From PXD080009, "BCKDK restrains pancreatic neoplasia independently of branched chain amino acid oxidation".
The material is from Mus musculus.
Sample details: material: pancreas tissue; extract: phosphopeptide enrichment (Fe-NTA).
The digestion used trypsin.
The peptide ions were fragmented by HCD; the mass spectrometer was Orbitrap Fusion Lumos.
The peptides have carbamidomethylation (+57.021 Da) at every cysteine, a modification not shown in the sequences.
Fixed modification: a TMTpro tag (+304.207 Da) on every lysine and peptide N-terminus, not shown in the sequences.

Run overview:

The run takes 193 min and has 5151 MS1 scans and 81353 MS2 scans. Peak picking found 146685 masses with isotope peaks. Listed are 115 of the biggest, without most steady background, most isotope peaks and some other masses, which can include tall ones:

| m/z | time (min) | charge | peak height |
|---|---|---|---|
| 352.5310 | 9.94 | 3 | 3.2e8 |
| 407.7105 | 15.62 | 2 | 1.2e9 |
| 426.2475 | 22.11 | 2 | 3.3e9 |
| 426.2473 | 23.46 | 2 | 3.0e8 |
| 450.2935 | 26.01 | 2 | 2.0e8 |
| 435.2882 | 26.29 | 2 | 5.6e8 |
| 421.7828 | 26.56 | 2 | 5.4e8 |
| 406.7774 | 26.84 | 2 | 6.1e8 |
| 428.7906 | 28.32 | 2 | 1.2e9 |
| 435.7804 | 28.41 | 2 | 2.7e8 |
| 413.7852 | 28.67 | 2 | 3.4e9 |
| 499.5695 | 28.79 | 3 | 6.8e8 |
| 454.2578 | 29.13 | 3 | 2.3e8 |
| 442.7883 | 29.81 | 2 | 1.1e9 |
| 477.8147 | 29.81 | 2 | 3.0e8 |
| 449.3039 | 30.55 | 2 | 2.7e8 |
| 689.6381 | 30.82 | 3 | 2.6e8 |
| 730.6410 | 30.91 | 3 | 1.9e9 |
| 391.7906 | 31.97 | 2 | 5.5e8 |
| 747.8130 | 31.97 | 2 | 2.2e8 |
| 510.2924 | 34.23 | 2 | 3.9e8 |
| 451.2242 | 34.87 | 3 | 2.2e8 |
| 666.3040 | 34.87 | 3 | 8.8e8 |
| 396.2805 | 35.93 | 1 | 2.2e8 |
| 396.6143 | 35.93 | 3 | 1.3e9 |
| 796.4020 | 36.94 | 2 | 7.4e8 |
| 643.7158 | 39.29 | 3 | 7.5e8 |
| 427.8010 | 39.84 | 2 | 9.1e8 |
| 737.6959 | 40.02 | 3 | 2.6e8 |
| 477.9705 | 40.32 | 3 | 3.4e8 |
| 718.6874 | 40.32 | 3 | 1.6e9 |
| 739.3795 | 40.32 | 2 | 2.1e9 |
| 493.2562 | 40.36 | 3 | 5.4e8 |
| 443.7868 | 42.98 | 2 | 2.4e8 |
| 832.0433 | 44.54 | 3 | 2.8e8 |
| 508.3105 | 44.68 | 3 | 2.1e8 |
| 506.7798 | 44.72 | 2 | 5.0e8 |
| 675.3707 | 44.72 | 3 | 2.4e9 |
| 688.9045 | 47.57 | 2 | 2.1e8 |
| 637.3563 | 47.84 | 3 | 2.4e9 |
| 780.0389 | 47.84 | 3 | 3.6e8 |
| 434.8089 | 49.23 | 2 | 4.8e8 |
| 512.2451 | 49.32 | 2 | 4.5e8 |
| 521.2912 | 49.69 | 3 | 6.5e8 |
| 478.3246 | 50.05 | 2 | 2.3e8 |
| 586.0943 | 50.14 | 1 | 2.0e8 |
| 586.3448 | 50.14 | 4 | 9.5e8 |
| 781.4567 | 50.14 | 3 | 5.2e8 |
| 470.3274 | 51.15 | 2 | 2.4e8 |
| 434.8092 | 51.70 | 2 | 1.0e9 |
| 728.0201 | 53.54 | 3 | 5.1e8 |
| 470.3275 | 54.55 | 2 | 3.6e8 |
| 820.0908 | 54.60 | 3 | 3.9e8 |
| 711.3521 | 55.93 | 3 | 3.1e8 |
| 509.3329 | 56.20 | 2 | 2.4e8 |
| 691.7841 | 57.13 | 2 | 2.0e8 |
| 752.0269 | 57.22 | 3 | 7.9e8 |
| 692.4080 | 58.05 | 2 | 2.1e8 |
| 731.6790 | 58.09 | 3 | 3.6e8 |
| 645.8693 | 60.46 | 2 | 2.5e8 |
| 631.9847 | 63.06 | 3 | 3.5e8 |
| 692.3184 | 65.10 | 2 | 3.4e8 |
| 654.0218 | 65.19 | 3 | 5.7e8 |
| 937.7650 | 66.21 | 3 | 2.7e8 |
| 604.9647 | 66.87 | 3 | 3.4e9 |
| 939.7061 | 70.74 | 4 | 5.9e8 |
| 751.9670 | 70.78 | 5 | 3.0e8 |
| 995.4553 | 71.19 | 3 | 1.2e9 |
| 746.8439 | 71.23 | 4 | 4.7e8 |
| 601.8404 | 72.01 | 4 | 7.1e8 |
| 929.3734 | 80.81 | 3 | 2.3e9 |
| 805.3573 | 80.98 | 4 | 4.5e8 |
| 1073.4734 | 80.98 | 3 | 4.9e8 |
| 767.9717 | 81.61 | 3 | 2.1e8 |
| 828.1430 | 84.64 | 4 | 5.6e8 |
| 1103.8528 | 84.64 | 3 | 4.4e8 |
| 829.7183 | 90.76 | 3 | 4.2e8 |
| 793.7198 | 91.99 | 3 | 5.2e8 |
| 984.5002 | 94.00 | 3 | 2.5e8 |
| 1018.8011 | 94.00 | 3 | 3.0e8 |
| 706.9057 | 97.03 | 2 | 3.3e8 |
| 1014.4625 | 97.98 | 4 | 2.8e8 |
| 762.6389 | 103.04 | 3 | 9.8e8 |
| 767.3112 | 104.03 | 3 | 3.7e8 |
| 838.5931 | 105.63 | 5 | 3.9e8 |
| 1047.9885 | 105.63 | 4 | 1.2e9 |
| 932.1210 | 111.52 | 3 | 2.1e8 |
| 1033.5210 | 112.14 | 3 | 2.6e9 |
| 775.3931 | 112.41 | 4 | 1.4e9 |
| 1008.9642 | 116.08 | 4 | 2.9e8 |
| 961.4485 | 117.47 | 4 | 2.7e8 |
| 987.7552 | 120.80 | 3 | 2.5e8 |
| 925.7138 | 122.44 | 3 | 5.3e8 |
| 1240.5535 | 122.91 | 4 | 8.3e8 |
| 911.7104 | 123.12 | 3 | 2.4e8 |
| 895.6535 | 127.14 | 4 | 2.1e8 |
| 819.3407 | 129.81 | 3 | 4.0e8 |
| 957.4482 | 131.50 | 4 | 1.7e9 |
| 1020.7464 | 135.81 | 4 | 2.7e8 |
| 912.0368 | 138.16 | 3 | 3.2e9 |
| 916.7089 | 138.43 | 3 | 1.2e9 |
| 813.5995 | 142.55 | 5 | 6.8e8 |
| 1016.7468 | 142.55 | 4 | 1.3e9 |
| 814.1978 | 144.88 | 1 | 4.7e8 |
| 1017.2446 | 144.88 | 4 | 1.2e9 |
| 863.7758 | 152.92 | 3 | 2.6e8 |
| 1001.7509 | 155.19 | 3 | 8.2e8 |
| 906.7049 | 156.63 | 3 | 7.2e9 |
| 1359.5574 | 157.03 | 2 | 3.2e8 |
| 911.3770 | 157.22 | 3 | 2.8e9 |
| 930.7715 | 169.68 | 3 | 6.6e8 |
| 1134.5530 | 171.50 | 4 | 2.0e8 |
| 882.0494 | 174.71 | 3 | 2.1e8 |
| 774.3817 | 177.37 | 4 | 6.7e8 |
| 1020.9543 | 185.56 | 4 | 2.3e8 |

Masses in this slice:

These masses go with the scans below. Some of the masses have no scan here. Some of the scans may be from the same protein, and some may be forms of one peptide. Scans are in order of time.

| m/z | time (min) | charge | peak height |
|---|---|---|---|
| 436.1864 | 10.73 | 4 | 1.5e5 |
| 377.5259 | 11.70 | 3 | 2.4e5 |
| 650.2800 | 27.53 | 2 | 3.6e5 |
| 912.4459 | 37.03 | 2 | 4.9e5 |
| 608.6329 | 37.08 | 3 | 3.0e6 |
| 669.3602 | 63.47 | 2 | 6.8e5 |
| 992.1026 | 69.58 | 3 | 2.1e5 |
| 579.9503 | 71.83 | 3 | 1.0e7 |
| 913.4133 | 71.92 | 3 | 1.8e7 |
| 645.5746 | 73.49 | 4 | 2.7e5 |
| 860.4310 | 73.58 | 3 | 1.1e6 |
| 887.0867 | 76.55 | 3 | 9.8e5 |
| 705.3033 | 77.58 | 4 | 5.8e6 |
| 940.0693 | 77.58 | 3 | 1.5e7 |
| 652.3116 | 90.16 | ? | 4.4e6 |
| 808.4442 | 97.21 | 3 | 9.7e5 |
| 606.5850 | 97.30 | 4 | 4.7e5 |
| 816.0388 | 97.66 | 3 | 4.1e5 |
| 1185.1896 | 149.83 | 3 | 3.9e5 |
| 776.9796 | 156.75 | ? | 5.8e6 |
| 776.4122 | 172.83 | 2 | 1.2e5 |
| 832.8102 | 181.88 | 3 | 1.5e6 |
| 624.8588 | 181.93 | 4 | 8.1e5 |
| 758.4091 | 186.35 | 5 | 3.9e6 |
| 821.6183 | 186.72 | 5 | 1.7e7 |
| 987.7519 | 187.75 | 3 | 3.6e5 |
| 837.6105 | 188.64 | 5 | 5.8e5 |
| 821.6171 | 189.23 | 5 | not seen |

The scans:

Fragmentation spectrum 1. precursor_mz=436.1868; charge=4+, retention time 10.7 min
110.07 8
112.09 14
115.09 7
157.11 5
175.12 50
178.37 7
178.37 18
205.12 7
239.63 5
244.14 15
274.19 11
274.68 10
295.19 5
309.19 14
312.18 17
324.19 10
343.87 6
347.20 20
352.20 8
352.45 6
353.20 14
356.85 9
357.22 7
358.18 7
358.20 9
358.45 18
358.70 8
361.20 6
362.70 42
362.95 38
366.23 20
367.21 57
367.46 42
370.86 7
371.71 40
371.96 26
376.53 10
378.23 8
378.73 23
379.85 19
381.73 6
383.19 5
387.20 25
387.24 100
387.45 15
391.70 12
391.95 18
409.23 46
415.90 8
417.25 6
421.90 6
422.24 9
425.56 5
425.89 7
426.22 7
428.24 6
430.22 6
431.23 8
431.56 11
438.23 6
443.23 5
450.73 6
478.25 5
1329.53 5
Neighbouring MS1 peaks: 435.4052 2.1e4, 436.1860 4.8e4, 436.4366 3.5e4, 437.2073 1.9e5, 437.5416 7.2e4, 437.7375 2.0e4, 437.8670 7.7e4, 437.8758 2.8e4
Matches: {"SRS(+79.97)QS(+79.97)RS(+79.97)PHR": 0.80, "S(+79.97)RSQS(+79.97)RS(+79.97)PHR": 0.15}
Too few site-determining ions to place the modification firmly.
Interpreted peaks under the best match:
  110.07 H immonium
  112.09 R-17 immonium
  157.11 y1-18
  175.12 y1
  205.12 y3^2
  239.63 y4-98^2
  274.68 b2^2
  309.19 b3-98^2
  312.18 y2
  358.18 b3^2
  409.23 y3
  478.25 y4-98

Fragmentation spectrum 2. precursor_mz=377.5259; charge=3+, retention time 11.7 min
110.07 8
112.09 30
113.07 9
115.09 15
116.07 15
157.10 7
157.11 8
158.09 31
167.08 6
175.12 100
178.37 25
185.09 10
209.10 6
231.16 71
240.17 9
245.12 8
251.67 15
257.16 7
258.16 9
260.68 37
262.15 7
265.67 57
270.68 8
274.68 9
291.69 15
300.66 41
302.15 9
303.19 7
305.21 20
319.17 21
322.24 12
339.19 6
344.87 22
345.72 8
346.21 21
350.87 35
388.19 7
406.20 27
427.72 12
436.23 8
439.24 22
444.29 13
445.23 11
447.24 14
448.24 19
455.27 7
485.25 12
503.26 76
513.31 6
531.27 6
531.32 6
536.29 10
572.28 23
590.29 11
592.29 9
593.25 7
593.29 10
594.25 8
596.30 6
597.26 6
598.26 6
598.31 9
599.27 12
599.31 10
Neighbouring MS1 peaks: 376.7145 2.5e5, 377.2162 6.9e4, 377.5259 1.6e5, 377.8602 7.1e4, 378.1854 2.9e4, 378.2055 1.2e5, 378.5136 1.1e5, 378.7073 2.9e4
Matches: {"RS(+79.97)PSGSR": 0.98}
Interpreted peaks:
  112.09 R-17 immonium
  157.10 internal PS-28
  157.11 y1-18
  158.09 y1-17
  167.08 internal PS-18
  175.12 y1
  185.09 internal PS
  231.16 b1^2
  245.12 y2-17
  262.15 y2
  265.67 b2-98^2
  302.15 y3-17
  305.21 whole tag
  319.17 y3
  344.87 p-98^3
  388.19 y4-18
  406.20 y4
  485.25 y5-18
  503.26 y5
  572.28 y6-98

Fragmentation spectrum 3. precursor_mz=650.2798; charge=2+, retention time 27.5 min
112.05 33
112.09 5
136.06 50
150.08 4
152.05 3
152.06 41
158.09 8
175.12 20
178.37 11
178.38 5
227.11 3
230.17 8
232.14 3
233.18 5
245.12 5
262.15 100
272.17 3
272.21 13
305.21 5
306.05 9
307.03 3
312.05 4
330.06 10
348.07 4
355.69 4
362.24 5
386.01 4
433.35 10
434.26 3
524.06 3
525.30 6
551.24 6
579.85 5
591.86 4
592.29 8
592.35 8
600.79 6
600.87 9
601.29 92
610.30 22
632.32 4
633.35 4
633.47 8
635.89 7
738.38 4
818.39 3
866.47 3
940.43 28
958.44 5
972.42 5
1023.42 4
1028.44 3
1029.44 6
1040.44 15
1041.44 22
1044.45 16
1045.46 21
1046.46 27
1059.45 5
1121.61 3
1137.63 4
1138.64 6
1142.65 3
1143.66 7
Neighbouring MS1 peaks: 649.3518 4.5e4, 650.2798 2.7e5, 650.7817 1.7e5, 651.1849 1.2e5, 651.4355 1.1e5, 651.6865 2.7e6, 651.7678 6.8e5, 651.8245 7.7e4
Matches: {"GYGS(+79.97)SSDSR": 0.95}
Interpreted peaks:
  112.09 R-17 immonium
  158.09 y1-17
  175.12 y1
  245.12 y2-17
  262.15 y2
  305.21 whole tag
  362.24 b1
  525.30 b2
  551.24 y5
  601.29 p-98^2
  738.38 b5-98
  940.43 b7-98

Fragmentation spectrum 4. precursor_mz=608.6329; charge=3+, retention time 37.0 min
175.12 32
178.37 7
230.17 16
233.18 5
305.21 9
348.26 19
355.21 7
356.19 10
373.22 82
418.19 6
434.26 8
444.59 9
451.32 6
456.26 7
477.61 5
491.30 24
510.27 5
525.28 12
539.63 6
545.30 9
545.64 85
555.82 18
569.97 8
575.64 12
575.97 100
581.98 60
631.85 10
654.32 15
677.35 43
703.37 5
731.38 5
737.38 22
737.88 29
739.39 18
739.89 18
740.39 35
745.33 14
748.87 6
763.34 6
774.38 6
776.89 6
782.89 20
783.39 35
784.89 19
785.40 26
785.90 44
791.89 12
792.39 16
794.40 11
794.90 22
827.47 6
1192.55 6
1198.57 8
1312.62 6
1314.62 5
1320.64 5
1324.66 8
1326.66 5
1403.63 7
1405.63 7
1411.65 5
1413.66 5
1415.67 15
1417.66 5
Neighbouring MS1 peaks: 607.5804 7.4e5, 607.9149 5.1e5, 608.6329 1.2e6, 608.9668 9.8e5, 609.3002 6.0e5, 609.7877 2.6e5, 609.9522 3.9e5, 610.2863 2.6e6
Matches: {"EKDECT(+79.97)PTR": 0.99}
Interpreted peaks:
  175.12 y1
  305.21 whole tag
  355.21 y3-18
  356.19 y3-17
  373.22 y3
  434.26 b1
  456.26 y4-98
  491.30 b3^2
  555.82 b4^2
  575.97 p-98^3
  677.35 b6-98^2
  745.33 y6-98

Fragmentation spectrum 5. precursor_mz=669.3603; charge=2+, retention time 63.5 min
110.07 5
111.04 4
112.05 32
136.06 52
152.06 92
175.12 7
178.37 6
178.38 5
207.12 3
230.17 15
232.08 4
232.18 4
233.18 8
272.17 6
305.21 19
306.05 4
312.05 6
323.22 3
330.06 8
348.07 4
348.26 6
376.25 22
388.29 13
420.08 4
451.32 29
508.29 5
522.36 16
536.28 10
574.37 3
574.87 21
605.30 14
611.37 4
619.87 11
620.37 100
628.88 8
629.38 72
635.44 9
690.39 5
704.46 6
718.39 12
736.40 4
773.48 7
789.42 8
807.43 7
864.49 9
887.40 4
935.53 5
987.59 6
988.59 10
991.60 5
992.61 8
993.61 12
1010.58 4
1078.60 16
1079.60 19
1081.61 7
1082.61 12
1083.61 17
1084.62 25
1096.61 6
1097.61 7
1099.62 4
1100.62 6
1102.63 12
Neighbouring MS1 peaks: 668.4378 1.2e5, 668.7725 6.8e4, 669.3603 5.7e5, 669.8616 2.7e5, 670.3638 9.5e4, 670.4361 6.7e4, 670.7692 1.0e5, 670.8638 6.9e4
Matches: unidentified

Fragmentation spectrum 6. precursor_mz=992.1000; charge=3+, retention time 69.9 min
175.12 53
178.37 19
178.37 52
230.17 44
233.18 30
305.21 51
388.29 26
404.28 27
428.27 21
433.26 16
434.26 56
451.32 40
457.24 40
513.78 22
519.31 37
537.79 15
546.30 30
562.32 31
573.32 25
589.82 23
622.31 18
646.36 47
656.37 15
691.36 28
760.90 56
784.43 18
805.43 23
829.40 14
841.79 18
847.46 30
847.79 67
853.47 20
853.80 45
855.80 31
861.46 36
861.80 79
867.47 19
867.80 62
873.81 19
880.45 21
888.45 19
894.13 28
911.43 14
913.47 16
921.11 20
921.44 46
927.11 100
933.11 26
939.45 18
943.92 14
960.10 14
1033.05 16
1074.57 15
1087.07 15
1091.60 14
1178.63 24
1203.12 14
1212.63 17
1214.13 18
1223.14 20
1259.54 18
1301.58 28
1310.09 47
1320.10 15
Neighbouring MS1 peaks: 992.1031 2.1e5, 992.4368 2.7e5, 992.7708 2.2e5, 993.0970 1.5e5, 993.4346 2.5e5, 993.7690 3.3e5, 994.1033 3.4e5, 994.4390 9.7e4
Matches: {"VDHGAEIITQS(+79.97)PS(+79.97)RSS(+79.97)VAS(+79.97)PRR": 0.20, "VDHGAEIITQS(+79.97)PS(+79.97)RS(+79.97)SVAS(+79.97)PRR": 0.15, "VDHGAEIIT(+79.97)QS(+79.97)PSRSS(+79.97)VAS(+79.97)PRR": 0.10, "VDHGAEIITQS(+79.97)PSRS(+79.97)S(+79.97)VAS(+79.97)PRR": 0.10}
Too few site-determining ions to place the modification firmly.
Interpreted peaks under the best match:
  175.12 y1
  305.21 whole tag
  404.28 b1
  428.27 y3
  457.24 b6^2
  513.78 b7^2
  519.31 b2
  656.37 b3
  784.43 b5
  867.80 y13^2
  913.47 b6
  921.44 y8-98

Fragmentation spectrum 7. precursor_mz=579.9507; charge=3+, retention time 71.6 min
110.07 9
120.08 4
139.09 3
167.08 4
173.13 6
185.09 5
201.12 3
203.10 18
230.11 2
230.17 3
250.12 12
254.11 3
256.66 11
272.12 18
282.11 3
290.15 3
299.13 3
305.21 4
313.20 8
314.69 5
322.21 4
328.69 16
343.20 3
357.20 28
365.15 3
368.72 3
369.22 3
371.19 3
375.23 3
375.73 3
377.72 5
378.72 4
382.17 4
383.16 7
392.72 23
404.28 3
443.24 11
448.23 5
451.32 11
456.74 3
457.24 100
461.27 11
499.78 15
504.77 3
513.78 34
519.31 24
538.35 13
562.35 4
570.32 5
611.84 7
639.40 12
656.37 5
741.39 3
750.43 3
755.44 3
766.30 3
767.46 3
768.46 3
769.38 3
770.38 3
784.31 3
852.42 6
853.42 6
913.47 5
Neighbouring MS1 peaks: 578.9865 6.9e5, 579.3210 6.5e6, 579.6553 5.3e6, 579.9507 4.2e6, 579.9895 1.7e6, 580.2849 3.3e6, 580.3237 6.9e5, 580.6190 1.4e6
Matches: {"VDHGAEIITQS(+79.97)PS": 0.65, "VDHGAEIIT(+79.97)QSPS": 0.30}
Too few site-determining ions to place the modification firmly.
Interpreted peaks under the best match:
  110.07 H immonium
  185.09 y2-18
  203.10 y2
  230.11 internal TQ
  272.12 y3-98
  305.21 whole tag
  328.69 b3^2
  343.20 internal ITQ
  357.20 b4^2
  371.19 internal GAEI
  392.72 b5^2
  404.28 b1
  448.23 b6-18^2
  457.24 b6^2
  504.77 b7-18^2
  513.78 b7^2
  519.31 b2
  570.32 b8^2
  611.84 b9-18^2
  656.37 b3
  913.47 b6

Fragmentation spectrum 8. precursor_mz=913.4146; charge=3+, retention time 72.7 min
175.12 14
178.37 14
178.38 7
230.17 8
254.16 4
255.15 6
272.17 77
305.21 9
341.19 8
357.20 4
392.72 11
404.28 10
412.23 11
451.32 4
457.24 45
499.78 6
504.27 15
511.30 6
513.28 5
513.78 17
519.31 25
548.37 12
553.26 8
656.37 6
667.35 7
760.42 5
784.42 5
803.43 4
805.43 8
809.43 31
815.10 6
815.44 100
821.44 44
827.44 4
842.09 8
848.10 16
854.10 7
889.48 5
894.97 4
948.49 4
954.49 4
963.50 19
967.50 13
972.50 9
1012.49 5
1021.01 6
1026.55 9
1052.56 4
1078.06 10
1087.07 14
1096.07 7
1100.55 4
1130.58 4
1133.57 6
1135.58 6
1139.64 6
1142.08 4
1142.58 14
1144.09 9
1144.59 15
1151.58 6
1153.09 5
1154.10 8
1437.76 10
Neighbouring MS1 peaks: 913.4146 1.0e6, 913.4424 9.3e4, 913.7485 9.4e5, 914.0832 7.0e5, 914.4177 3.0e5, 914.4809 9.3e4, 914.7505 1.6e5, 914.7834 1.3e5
Matches: {"VDHGAEIITQS(+79.97)PSRSS(+79.97)VAS(+79.97)PR": 0.40, "VDHGAEIITQS(+79.97)PSRS(+79.97)SVAS(+79.97)PR": 0.35, "VDHGAEIITQS(+79.97)PS(+79.97)RSSVAS(+79.97)PR": 0.15}
Too few site-determining ions to place the modification firmly.
Interpreted peaks under the best match:
  175.12 y1
  254.16 y2-18
  255.15 y2-17
  272.17 y2
  305.21 whole tag
  341.19 y3-98
  357.20 b4^2
  392.72 b5^2
  404.28 b1
  412.23 y4-98
  457.24 b6^2
  511.30 y5-98
  513.78 b7^2
  519.31 b2
  553.26 y10-98^2
  656.37 b3
  784.42 b5
  889.48 b14-98^2
  1026.55 b7
  1139.64 b8
  1437.76 b11-98

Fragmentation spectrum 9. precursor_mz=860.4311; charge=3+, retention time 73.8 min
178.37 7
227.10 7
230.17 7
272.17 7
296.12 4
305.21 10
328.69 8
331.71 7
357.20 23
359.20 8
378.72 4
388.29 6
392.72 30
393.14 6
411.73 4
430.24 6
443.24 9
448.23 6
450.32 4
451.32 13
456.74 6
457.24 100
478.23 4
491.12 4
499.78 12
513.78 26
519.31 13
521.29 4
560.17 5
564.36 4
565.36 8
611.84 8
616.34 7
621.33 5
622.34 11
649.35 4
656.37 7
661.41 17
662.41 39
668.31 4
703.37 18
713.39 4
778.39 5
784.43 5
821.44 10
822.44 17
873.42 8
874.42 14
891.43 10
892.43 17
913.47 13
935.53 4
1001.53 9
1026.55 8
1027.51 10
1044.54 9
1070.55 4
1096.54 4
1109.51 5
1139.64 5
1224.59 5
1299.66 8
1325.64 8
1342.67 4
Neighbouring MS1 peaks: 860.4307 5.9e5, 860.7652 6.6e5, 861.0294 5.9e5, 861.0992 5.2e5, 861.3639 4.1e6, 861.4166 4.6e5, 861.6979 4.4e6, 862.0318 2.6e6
Matches: {"VDHGAEIIT(+79.97)Q(+0.98)SPSRSSVASPR": 0.85}
Interpreted peaks:
  272.17 y2
  305.21 whole tag
  328.69 b3^2
  357.20 b4^2
  359.20 y3
  392.72 b5^2
  430.24 y4
  448.23 b6-18^2
  457.24 b6^2
  513.78 b7^2
  519.31 b2
  611.84 b9-98^2
  616.34 y6
  656.37 b3
  703.37 y7
  713.39 b4
  784.43 b5
  913.47 b6
  1026.55 b7
  1139.64 b8
  1342.67 y13-98

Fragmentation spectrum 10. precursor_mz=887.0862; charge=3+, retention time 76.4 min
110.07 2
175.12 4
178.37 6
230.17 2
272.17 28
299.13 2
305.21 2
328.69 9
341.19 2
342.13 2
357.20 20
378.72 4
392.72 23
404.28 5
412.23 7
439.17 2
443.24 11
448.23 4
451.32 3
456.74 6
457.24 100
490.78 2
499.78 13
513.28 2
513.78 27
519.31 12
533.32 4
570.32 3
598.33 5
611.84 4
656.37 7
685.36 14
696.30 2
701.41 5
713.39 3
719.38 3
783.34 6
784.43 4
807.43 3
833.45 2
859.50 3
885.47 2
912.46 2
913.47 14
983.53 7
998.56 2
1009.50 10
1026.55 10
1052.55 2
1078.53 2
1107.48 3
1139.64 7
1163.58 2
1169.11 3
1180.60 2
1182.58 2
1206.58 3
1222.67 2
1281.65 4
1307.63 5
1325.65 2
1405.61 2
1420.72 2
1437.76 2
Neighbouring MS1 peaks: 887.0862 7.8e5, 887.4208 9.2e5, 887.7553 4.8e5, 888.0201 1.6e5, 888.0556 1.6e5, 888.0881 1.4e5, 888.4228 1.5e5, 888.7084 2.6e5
Matches: {"VDHGAEIITQS(+79.97)PSRSSVAS(+79.97)PR picked at isotope +1": 0.45, "VDHGAEIIT(+79.97)QSPSRSSVAS(+79.97)PR picked at isotope +1": 0.40}
Too few site-determining ions to place the modification firmly.
Interpreted peaks under the best match:
  110.07 H immonium
  175.12 y1
  272.17 y2
  305.21 whole tag
  328.69 b3^2
  341.19 y3-98
  357.20 b4^2
  392.72 b5^2
  404.28 b1
  412.23 y4-98
  439.17 y3
  448.23 b6-18^2
  457.24 b6^2
  513.28 y10-98^2
  513.78 b7^2
  519.31 b2
  570.32 b8^2
  598.33 y6-98
  611.84 b9-18^2
  656.37 b3
  685.36 y7-98
  696.30 y6
  713.39 b4
  719.38 b11-98^2
  783.34 y7
  784.43 b5
  885.47 a6
  913.47 b6
  998.56 a7
  1026.55 b7
  1139.64 b8
  1222.67 b9-18
  1437.76 b11-98

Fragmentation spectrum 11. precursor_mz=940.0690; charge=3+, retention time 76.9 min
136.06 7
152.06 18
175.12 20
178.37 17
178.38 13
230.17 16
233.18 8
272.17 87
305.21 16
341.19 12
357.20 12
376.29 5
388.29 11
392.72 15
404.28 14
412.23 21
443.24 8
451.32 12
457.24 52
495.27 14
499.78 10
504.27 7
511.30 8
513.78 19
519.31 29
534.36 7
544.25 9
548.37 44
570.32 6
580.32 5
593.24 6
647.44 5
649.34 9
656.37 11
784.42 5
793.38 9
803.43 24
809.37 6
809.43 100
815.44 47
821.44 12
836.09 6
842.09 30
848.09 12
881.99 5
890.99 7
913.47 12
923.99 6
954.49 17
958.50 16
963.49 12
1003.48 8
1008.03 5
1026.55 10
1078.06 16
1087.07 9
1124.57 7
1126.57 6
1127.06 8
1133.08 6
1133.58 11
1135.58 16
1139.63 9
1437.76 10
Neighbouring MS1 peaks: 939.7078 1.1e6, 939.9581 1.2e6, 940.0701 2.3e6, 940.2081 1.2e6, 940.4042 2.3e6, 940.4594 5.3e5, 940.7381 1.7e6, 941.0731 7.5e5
Matches: {"VDHGAEIITQS(+79.97)PS(+79.97)RS(+79.97)SVAS(+79.97)PR": 0.35, "VDHGAEIITQS(+79.97)PS(+79.97)RSS(+79.97)VAS(+79.97)PR": 0.30, "VDHGAEIITQS(+79.97)PSRS(+79.97)S(+79.97)VAS(+79.97)PR": 0.25}
Too few site-determining ions to place the modification firmly.
Interpreted peaks under the best match:
  175.12 y1
  272.17 y2
  305.21 whole tag
  341.19 y3-98
  357.20 b4^2
  376.29 a1
  392.72 b5^2
  404.28 b1
  412.23 y4-98
  457.24 b6^2
  511.30 y5-98
  513.78 b7^2
  519.31 b2
  570.32 b8^2
  593.24 y10-98^2
  656.37 b3
  784.42 b5
  913.47 b6
  1026.55 b7
  1139.63 b8
  1437.76 b11-98

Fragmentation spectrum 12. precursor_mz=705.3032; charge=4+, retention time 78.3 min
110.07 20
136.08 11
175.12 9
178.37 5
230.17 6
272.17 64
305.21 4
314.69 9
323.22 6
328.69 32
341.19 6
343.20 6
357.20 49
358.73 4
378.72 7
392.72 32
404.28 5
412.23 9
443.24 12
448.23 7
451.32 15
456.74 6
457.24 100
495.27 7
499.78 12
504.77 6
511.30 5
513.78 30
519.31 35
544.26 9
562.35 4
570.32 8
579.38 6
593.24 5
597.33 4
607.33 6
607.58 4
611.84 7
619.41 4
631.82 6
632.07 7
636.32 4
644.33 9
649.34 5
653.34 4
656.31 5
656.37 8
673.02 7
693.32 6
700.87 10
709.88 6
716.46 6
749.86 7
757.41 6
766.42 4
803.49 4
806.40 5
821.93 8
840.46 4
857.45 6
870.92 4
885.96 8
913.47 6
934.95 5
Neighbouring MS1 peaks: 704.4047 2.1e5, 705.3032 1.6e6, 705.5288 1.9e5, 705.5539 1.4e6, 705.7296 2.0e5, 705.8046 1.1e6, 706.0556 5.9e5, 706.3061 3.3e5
Matches: {"VDHGAEIITQS(+79.97)PSRS(+79.97)S(+79.97)VAS(+79.97)PR": 0.25, "VDHGAEIITQS(+79.97)PS(+79.97)RSS(+79.97)VAS(+79.97)PR": 0.25, "VDHGAEIITQS(+79.97)PS(+79.97)RS(+79.97)SVAS(+79.97)PR": 0.20, "VDHGAEIIT(+79.97)QSPSRS(+79.97)S(+79.97)VAS(+79.97)PR": 0.05}
Too few site-determining ions to place the modification firmly.
Interpreted peaks under the best match:
  110.07 H immonium
  175.12 y1
  272.17 y2
  305.21 whole tag
  328.69 b3^2
  341.19 y3-98
  357.20 b4^2
  392.72 b5^2
  404.28 b1
  412.23 y4-98
  448.23 b6-18^2
  457.24 b6^2
  504.77 b7-18^2
  511.30 y5-98
  513.78 b7^2
  519.31 b2
  570.32 b8^2
  593.24 y10-98^2
  611.84 b9-18^2
  656.37 b3
  766.42 b5-18
  913.47 b6

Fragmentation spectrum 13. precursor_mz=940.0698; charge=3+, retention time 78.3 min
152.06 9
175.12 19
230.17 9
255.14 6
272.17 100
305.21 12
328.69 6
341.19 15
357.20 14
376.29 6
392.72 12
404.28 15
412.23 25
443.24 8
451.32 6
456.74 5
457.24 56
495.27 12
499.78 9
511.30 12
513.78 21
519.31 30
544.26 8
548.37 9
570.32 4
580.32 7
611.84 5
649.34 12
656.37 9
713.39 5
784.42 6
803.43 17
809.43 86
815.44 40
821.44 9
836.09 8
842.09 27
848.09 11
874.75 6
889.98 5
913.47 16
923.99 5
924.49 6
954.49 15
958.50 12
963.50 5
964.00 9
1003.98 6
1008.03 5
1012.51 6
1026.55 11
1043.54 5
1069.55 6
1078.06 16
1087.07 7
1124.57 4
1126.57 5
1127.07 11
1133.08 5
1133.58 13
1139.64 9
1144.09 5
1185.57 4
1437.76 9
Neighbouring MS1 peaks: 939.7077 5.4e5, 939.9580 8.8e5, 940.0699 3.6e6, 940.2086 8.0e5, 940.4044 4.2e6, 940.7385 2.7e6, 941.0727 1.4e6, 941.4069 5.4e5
Matches: {"VDHGAEIITQS(+79.97)PS(+79.97)RSS(+79.97)VAS(+79.97)PR": 0.15, "VDHGAEIITQS(+79.97)PS(+79.97)RS(+79.97)SVAS(+79.97)PR": 0.15, "VDHGAEIITQS(+79.97)PSRS(+79.97)S(+79.97)VAS(+79.97)PR": 0.15, "VDHGAEIIT(+79.97)QSPS(+79.97)RSS(+79.97)VAS(+79.97)PR": 0.10}
Too few site-determining ions to place the modification firmly.
Interpreted peaks under the best match:
  175.12 y1
  255.14 y2-17
  272.17 y2
  305.21 whole tag
  328.69 b3^2
  341.19 y3-98
  357.20 b4^2
  376.29 a1
  392.72 b5^2
  404.28 b1
  412.23 y4-98
  457.24 b6^2
  511.30 y5-98
  513.78 b7^2
  519.31 b2
  570.32 b8^2
  611.84 b9-18^2
  656.37 b3
  713.39 b4
  784.42 b5
  913.47 b6
  1026.55 b7
  1139.64 b8
  1437.76 b11-98

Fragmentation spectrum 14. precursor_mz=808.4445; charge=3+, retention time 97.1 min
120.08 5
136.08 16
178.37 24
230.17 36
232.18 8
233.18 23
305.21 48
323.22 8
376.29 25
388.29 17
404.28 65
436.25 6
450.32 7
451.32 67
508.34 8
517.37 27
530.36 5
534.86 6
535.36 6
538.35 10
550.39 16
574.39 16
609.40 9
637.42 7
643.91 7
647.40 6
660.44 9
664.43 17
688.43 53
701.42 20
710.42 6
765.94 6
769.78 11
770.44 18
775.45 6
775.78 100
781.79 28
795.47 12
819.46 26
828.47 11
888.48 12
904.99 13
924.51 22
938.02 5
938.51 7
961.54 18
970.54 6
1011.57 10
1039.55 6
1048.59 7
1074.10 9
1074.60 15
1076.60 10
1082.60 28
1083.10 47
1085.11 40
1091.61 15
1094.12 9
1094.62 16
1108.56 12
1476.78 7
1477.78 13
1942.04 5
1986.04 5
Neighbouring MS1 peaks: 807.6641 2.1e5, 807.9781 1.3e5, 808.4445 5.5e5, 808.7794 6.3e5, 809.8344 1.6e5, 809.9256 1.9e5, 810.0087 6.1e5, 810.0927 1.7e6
Matches: {"VLGNPKS(+79.97)DEMNVK": 0.99}
Interpreted peaks:
  305.21 whole tag
  376.29 a1
  404.28 b1
  451.32 y1
  517.37 b2
  530.36 internal PK
  550.39 y2
  574.39 b3
  609.40 b6^2
  643.91 b7-98^2
  647.40 y3-17
  660.44 a4
  664.43 y3
  688.43 b4
  701.42 b8-98^2
  765.94 b9-98^2
  775.78 p-98^3
  795.47 y4
  819.46 y9-98^2
  888.48 b11-98^2
  904.99 y11-98^2
  924.51 y5
  938.02 b12-98^2
  938.51 b12-98^2 M+1
  961.54 y12-98^2
  1039.55 y6
  1108.56 y7-98

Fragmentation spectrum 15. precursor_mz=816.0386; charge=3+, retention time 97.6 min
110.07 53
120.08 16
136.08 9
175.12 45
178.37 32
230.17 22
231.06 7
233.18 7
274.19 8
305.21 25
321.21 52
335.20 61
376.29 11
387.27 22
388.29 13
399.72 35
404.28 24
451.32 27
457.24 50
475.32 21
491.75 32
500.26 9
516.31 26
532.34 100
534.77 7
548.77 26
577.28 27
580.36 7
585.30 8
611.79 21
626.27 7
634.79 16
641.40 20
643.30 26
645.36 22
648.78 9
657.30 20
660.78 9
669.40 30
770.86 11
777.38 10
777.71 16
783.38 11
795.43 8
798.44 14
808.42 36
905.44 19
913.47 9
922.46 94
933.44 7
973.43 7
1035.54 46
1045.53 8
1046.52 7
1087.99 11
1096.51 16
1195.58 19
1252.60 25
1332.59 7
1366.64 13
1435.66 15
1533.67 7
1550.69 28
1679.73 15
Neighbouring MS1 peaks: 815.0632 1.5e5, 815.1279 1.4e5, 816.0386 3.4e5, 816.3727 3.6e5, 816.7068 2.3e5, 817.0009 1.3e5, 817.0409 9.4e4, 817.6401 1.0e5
Matches: {"VAGHEDS(+79.97)NGCINYEELVR": 0.99}
Interpreted peaks:
  110.07 H immonium
  136.08 Y immonium
  175.12 y1
  274.19 y2
  305.21 whole tag
  335.20 b4^2
  376.29 a1
  387.27 y3
  399.72 b5^2
  404.28 b1
  457.24 b6^2
  475.32 b2
  491.75 b7-98^2
  516.31 y4
  532.34 b3
  548.77 b8-98^2
  577.28 b9-98^2
  626.27 b9^2
  641.40 a4
  645.36 y5
  657.30 b10-98^2
  669.40 b4
  770.86 b12-98^2
  783.38 p-98^3
  798.44 b5
  808.42 y6
  905.44 y7-17
  913.47 b6
  922.46 y7
  1035.54 y8
  1195.58 y9
  1252.60 y10
  1366.64 y11
  1435.66 y12-98
  1550.69 y13-98
  1679.73 y14-98

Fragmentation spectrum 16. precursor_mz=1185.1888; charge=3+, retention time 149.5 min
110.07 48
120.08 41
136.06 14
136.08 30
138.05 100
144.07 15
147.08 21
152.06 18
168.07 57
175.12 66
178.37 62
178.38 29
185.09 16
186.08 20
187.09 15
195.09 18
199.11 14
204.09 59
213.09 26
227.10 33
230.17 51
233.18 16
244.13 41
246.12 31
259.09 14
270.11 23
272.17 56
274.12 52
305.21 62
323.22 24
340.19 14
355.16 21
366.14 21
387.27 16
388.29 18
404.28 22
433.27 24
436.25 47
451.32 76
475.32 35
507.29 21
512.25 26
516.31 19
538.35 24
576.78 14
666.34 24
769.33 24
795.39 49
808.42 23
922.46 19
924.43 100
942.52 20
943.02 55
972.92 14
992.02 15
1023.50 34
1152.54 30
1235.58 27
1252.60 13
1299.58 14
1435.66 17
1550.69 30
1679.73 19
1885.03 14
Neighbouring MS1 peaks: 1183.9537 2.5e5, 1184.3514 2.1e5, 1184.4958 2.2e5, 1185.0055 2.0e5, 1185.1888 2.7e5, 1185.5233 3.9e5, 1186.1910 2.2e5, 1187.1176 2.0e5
Against scan 15, the neutral mass is about 1107.45 Da heavier. Recurring here: that scan's y1, y3, y4, y6, y7 and y10.
Matches: {"MTEEEVEM(+15.99)LVAGHEDS(+79.97)NGCINYEELVR": 0.99}
Interpreted peaks:
  110.07 H immonium
  136.08 Y immonium
  175.12 y1
  305.21 whole tag
  387.27 y3
  436.25 b1
  516.31 y4
  666.34 b3
  795.39 b4
  808.42 y6
  922.46 y7
  924.43 b5
  972.92 y17-98^2
  1023.50 b6
  1152.54 b7
  1235.58 y10-17
  1252.60 y10
  1299.58 b8
  1435.66 y12-98
  1550.69 y13-98
  1679.73 y14-98

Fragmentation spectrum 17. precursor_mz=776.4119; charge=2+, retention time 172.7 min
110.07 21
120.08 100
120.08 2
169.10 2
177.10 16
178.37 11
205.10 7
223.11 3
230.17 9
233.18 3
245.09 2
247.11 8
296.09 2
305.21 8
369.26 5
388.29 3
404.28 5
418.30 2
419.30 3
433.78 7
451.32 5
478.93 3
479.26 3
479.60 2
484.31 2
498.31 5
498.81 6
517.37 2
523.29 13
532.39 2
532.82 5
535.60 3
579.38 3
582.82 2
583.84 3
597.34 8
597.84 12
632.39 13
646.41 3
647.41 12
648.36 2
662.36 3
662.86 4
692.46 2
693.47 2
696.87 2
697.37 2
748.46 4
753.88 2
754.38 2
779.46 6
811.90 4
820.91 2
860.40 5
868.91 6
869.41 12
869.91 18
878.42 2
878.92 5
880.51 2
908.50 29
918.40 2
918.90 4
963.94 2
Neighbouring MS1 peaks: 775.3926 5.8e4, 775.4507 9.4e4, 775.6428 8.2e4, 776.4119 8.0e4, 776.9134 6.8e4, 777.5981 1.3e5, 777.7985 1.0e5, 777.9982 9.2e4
Matches: {"VLDFEHFLPM": 0.99}
Interpreted peaks:
  110.07 H immonium
  120.08 F immonium
  247.11 y2
  305.21 whole tag
  404.28 b1
  517.37 b2
  523.29 b6^2
  632.39 b3
  779.46 b4
  880.51 a5
  908.50 b5

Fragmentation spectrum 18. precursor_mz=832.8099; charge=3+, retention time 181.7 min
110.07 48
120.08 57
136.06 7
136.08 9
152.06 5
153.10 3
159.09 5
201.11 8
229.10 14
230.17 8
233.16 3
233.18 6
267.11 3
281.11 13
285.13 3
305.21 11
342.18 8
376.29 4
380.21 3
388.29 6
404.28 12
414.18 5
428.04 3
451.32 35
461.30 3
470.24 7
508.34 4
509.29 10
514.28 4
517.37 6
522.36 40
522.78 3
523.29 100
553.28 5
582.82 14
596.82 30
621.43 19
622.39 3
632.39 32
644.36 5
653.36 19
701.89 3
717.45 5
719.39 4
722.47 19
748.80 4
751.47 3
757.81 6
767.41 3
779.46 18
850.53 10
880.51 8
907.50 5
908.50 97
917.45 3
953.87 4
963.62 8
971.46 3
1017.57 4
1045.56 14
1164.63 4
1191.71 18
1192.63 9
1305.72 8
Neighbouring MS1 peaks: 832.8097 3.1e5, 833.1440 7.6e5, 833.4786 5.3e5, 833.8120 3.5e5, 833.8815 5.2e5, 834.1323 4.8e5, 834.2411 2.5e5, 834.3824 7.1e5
Against scan 17, the neutral mass is about 944.60 Da heavier. Shared peaks include scan 17's b1, b2, b3, b4, b5 and b6^2. Shifted by that mass: scan 17's y2 to 1191.71 (y8 here).
Matches: {"VLDFEHFLPMLQTVAK": 0.99}
Interpreted peaks:
  110.07 H immonium
  120.08 F immonium
  201.11 internal PM-28
  229.10 internal PM
  267.11 internal EH
  285.13 internal HF
  305.21 whole tag
  342.18 internal LPM
  376.29 a1
  404.28 b1
  414.18 internal FEH
  451.32 y1
  470.24 internal PMLQ
  514.28 b6-18^2
  517.37 b2
  522.36 y2
  523.29 b6^2
  596.82 b7^2
  621.43 y3
  632.39 b3
  644.36 b8-18^2
  653.36 b8^2
  701.89 b9^2
  722.47 y4
  751.47 a4
  767.41 b10^2
  779.46 b4
  850.53 y5
  880.51 a5
  908.50 b5
  963.62 y6
  1017.57 a6
  1045.56 b6
  1164.63 a7
  1191.71 y8
  1192.63 b7
  1305.72 b8

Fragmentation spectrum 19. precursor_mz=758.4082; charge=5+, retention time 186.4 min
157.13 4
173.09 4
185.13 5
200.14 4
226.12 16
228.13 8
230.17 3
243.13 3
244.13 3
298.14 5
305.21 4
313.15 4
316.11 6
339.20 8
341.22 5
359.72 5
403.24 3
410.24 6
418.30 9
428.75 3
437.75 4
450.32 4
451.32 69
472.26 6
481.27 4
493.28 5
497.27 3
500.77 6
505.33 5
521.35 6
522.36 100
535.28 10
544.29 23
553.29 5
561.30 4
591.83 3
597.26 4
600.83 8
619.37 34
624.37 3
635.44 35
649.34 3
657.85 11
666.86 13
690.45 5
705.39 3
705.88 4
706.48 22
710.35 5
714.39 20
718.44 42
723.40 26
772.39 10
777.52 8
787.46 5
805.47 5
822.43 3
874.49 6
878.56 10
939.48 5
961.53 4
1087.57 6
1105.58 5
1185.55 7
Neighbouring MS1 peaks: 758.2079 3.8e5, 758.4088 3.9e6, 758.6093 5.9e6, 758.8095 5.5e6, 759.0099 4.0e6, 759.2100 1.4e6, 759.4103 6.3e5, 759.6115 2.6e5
Matches: {"LSNVSS(+79.97)SGSINLLESPQLATLAEDVTAALAK": 0.65, "LSNVSSS(+79.97)GSINLLESPQLATLAEDVTAALAK": 0.20}
Too few site-determining ions to place the modification firmly.
Interpreted peaks under the best match:
  157.13 internal LA-28
  173.09 internal AT
  185.13 internal LA
  200.14 internal IN-28
  226.12 internal PQ
  228.13 internal IN
  243.13 internal LE
  244.13 internal TAA
  305.21 whole tag
  313.15 internal SPQ
  316.11 internal AED
  339.20 internal PQL
  341.22 internal INL
  410.24 internal PQLA
  418.30 b1
  451.32 y1
  505.33 b2
  522.36 y2
  619.37 b3
  624.37 internal PQLATL
  635.44 y3
  690.45 a4
  706.48 y4
  718.44 b4
  777.52 y5
  787.46 b5-18
  805.47 b5
  874.49 b6-98
  878.56 y6
  961.53 b7-98
  1105.58 b9-98
  1185.55 b9-18

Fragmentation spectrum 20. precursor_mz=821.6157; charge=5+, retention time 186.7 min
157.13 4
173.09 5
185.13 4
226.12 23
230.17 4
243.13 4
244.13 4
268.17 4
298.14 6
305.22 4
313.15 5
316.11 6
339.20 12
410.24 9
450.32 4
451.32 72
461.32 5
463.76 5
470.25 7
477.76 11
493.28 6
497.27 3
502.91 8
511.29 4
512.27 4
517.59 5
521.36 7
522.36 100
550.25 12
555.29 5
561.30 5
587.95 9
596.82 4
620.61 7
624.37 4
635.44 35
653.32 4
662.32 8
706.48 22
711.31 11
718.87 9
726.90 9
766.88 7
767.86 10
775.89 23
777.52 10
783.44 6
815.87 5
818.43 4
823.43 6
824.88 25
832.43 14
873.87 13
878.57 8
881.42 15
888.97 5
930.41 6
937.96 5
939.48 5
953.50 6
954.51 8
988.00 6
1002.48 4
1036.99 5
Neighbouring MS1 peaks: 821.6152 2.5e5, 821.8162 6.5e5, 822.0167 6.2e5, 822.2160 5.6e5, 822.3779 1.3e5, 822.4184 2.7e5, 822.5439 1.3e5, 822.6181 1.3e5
Matches: {"RLS(+79.97)NVS(+79.97)SSGS(+79.97)INLLESPQLATLAEDVTAALAK": 0.30, "RLS(+79.97)NVS(+79.97)SS(+79.97)GSINLLESPQLATLAEDVTAALAK": 0.25, "RLS(+79.97)NVS(+79.97)S(+79.97)SGSINLLESPQLATLAEDVTAALAK": 0.20}
Too few site-determining ions to place the modification firmly.
Interpreted peaks under the best match:
  157.13 internal LA-28
  173.09 internal AT
  185.13 internal LA
  226.12 internal PQ
  243.13 internal LE
  244.13 internal TAA
  305.22 whole tag
  313.15 internal SPQ
  316.11 internal AED
  339.20 internal PQL
  410.24 internal PQLA
  451.32 y1
  461.32 b1
  477.76 b5^2
  511.29 internal PQLAT
  512.27 b6-98^2
  522.36 y2
  624.37 internal PQLATL
  635.44 y3
  706.48 y4
  711.31 b10-98^2
  767.86 b11-98^2
  777.52 y5
  824.88 b12-98^2
  873.87 b12^2
  878.57 y6
  881.42 b13-98^2
  930.41 b13^2
  937.96 b14-98^2
  954.51 b5
  1002.48 b15-98^2

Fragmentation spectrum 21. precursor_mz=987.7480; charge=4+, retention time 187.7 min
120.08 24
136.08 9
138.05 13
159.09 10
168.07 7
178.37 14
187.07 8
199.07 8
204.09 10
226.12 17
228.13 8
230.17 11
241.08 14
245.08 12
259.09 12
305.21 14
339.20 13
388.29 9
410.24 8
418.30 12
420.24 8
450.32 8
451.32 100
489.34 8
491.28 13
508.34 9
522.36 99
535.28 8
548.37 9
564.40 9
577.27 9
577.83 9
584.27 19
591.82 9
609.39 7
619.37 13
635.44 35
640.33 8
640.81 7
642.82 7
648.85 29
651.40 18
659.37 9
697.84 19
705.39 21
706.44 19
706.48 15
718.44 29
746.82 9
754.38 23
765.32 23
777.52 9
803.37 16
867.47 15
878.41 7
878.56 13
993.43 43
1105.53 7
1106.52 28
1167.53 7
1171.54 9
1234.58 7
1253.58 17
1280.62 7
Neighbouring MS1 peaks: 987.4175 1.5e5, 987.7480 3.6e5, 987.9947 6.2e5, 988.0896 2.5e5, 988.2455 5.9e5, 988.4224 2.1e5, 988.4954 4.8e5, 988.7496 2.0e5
Matches: {"LSNVS(+79.97)S(+79.97)SGS(+79.97)INLLESPQLATLAEDVTAALAK": 0.25, "LSNVS(+79.97)S(+79.97)S(+79.97)GSINLLESPQLATLAEDVTAALAK": 0.20, "LSNVS(+79.97)SS(+79.97)GS(+79.97)INLLESPQLATLAEDVTAALAK": 0.20, "LSNVSS(+79.97)S(+79.97)GS(+79.97)INLLESPQLATLAEDVTAALAK": 0.15}
Too few site-determining ions to place the modification firmly.
Interpreted peaks under the best match:
  305.21 whole tag
  339.20 internal PQL
  410.24 internal PQLA
  418.30 b1
  451.32 y1
  522.36 y2
  619.37 b3
  635.44 y3
  706.48 y4
  718.44 b4
  777.52 y5
  878.56 y6

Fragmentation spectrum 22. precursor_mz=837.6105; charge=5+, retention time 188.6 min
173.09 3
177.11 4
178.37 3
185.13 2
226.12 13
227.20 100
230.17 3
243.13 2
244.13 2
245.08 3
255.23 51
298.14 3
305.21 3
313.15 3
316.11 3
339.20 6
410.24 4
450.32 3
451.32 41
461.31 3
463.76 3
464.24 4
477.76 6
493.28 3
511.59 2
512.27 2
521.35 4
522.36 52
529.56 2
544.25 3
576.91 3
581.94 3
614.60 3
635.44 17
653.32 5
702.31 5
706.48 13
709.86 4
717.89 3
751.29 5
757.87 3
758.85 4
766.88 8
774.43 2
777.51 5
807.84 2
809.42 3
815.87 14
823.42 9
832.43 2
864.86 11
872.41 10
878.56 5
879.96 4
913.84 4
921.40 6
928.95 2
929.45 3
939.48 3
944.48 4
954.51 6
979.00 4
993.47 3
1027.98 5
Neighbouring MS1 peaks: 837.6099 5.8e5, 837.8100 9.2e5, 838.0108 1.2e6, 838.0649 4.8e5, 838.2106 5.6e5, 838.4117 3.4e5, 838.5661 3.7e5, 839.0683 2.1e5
Matches: {"RLS(+79.97)NVS(+79.97)S(+79.97)SGS(+79.97)INLLESPQLATLAEDVTAALAK": 0.30, "RLS(+79.97)NVS(+79.97)SS(+79.97)GS(+79.97)INLLESPQLATLAEDVTAALAK": 0.25, "RLS(+79.97)NVS(+79.97)S(+79.97)S(+79.97)GSINLLESPQLATLAEDVTAALAK": 0.25, "RLS(+79.97)NVSS(+79.97)S(+79.97)GS(+79.97)INLLESPQLATLAEDVTAALAK": 0.05}
Too few site-determining ions to place the modification firmly.
Interpreted peaks under the best match:
  226.12 internal TAA-18
  244.13 internal TAA
  305.21 whole tag
  313.15 internal SPQ
  316.11 internal AED
  339.20 internal PQL
  410.24 internal PQLA
  451.32 y1
  461.31 b1
  477.76 b5^2
  512.27 b6-98^2
  522.36 y2
  635.44 y3
  706.48 y4
  751.29 b10-98^2
  777.51 y5
  807.84 b11-98^2
  864.86 b12-98^2
  878.56 y6
  913.84 b12^2
  921.40 b13-98^2
  954.51 b5

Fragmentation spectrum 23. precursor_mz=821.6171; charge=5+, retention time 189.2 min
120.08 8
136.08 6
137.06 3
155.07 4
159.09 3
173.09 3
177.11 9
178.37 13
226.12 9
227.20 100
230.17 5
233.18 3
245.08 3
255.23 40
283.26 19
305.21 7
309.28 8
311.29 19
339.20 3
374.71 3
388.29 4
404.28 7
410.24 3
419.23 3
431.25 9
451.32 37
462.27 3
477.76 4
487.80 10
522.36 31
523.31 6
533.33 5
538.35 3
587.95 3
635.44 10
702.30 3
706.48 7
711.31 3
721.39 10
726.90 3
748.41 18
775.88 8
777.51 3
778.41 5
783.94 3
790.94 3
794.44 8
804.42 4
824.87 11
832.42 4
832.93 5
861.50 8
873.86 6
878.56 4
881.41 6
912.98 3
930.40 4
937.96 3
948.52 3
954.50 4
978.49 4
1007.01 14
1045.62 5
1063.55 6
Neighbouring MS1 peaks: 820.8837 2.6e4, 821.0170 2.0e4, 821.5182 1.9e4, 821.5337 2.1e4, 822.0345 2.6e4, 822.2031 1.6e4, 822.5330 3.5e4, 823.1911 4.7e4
Matches: {"RLS(+79.97)NVS(+79.97)SSGS(+79.97)INLLESPQLATLAEDVTAALAK": 0.15, "RLS(+79.97)NVSS(+79.97)SGS(+79.97)INLLESPQLATLAEDVTAALAK": 0.15, "RLS(+79.97)NVS(+79.97)S(+79.97)SGSINLLESPQLATLAEDVTAALAK": 0.15, "RLS(+79.97)NVS(+79.97)SS(+79.97)GSINLLESPQLATLAEDVTAALAK": 0.15}
Too few site-determining ions to place the modification firmly.
Interpreted peaks under the best match:
  305.21 whole tag
  339.20 internal PQL
  410.24 internal PQLA
  451.32 y1
  477.76 b5^2
  522.36 y2
  635.44 y3
  706.48 y4
  711.31 b10-98^2
  777.51 y5
  824.87 b12-98^2
  873.86 b12^2
  878.56 y6
  881.41 b13-98^2
  930.40 b13^2
  937.96 b14-98^2
  954.50 b5

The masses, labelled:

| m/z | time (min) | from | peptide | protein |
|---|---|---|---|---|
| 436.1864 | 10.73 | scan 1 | SRS(+79.97)QS(+79.97)RS(+79.97)PHR (site uncertain) | U2surp |
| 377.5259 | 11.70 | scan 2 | RS(+79.97)PSGSR | U2surp (or a close relative) |
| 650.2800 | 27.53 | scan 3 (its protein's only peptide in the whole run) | GYGS(+79.97)SSDSR | Selenok (rests on one peptide) |
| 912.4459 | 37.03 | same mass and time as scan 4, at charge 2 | EKDECT(+79.97)PTR | U2surp |
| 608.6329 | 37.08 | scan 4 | EKDECT(+79.97)PTR | U2surp |
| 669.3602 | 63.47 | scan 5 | unknown | - |
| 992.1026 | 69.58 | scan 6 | VDHGAEIITQS(+79.97)PS(+79.97)RSS(+79.97)VAS(+79.97)PRR (only a guess) | Map2, if the peptide is right |
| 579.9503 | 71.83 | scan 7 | VDHGAEIITQS(+79.97)PS (site uncertain) | Map2 |
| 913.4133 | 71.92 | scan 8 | VDHGAEIITQS(+79.97)PSRSS(+79.97)VAS(+79.97)PR (site uncertain) | Map2 |
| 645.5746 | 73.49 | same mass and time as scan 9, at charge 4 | VDHGAEIIT(+79.97)Q(+0.98)SPSRSSVASPR | Map2 |
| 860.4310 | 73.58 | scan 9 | VDHGAEIIT(+79.97)Q(+0.98)SPSRSSVASPR | Map2 |
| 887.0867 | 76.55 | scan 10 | VDHGAEIITQS(+79.97)PSRSSVAS(+79.97)PR picked at isotope +1 (site uncertain) | Map2 |
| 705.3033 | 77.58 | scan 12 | VDHGAEIITQS(+79.97)PSRS(+79.97)S(+79.97)VAS(+79.97)PR (only a guess) | Map2, if the peptide is right |
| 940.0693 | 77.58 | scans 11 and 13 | VDHGAEIITQS(+79.97)PS(+79.97)RS(+79.97)SVAS(+79.97)PR (site uncertain) | Map2 |
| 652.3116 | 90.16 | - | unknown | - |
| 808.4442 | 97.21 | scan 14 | VLGNPKS(+79.97)DEMNVK | Myl6 |
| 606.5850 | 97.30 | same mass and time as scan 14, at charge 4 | VLGNPKS(+79.97)DEMNVK | Myl6 |
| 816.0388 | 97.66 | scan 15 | VAGHEDS(+79.97)NGCINYEELVR | a variant or close relative of Myl6 |
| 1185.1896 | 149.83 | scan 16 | MTEEEVEM(+15.99)LVAGHEDS(+79.97)NGCINYEELVR | a variant or close relative of Myl6 |
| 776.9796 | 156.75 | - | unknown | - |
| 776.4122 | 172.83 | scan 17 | VLDFEHFLPM | Myl6 |
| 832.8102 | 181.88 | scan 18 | VLDFEHFLPMLQTVAK | Myl6 |
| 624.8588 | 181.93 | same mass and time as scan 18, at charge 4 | VLDFEHFLPMLQTVAK | Myl6 |
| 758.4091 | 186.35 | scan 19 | LSNVSS(+79.97)SGSINLLESPQLATLAEDVTAALAK (site uncertain) | Map2 |
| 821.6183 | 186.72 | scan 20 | RLS(+79.97)NVS(+79.97)SSGS(+79.97)INLLESPQLATLAEDVTAALAK (only a guess) | Map2, if the peptide is right |
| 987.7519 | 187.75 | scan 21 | LSNVS(+79.97)S(+79.97)SGS(+79.97)INLLESPQLATLAEDVTAALAK (only a guess) | Map2, if the peptide is right |
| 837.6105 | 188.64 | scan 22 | RLS(+79.97)NVS(+79.97)S(+79.97)SGS(+79.97)INLLESPQLATLAEDVTAALAK (site uncertain) | Map2 |
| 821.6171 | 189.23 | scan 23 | RLS(+79.97)NVS(+79.97)SSGS(+79.97)INLLESPQLATLAEDVTAALAK (only a guess) | Map2, if the peptide is right |

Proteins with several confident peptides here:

- Scans 1, 2 and 4: 3 peptides of U2 snRNP-associated SURP motif-containing protein (U2surp, Q6NV83). These scans cover residues 914-922, 984-990 and 1010-1019 of its 1029 residues. 1 of the peptides could also come from a close relative.
- Scans 7, 8, 9, 10, 11, 19 and 22: 4 peptides of Microtubule-associated protein 2 (Map2, P20357). These scans cover residues 1773-1825 of its 1828 residues. Scans 6, 12, 13, 20, 21 and 23 may belong here too.
- Scans 14, 15, 16, 17 and 18: 5 peptides of Myosin light polypeptide 6 (Myl6, Q60605) or of its close relatives.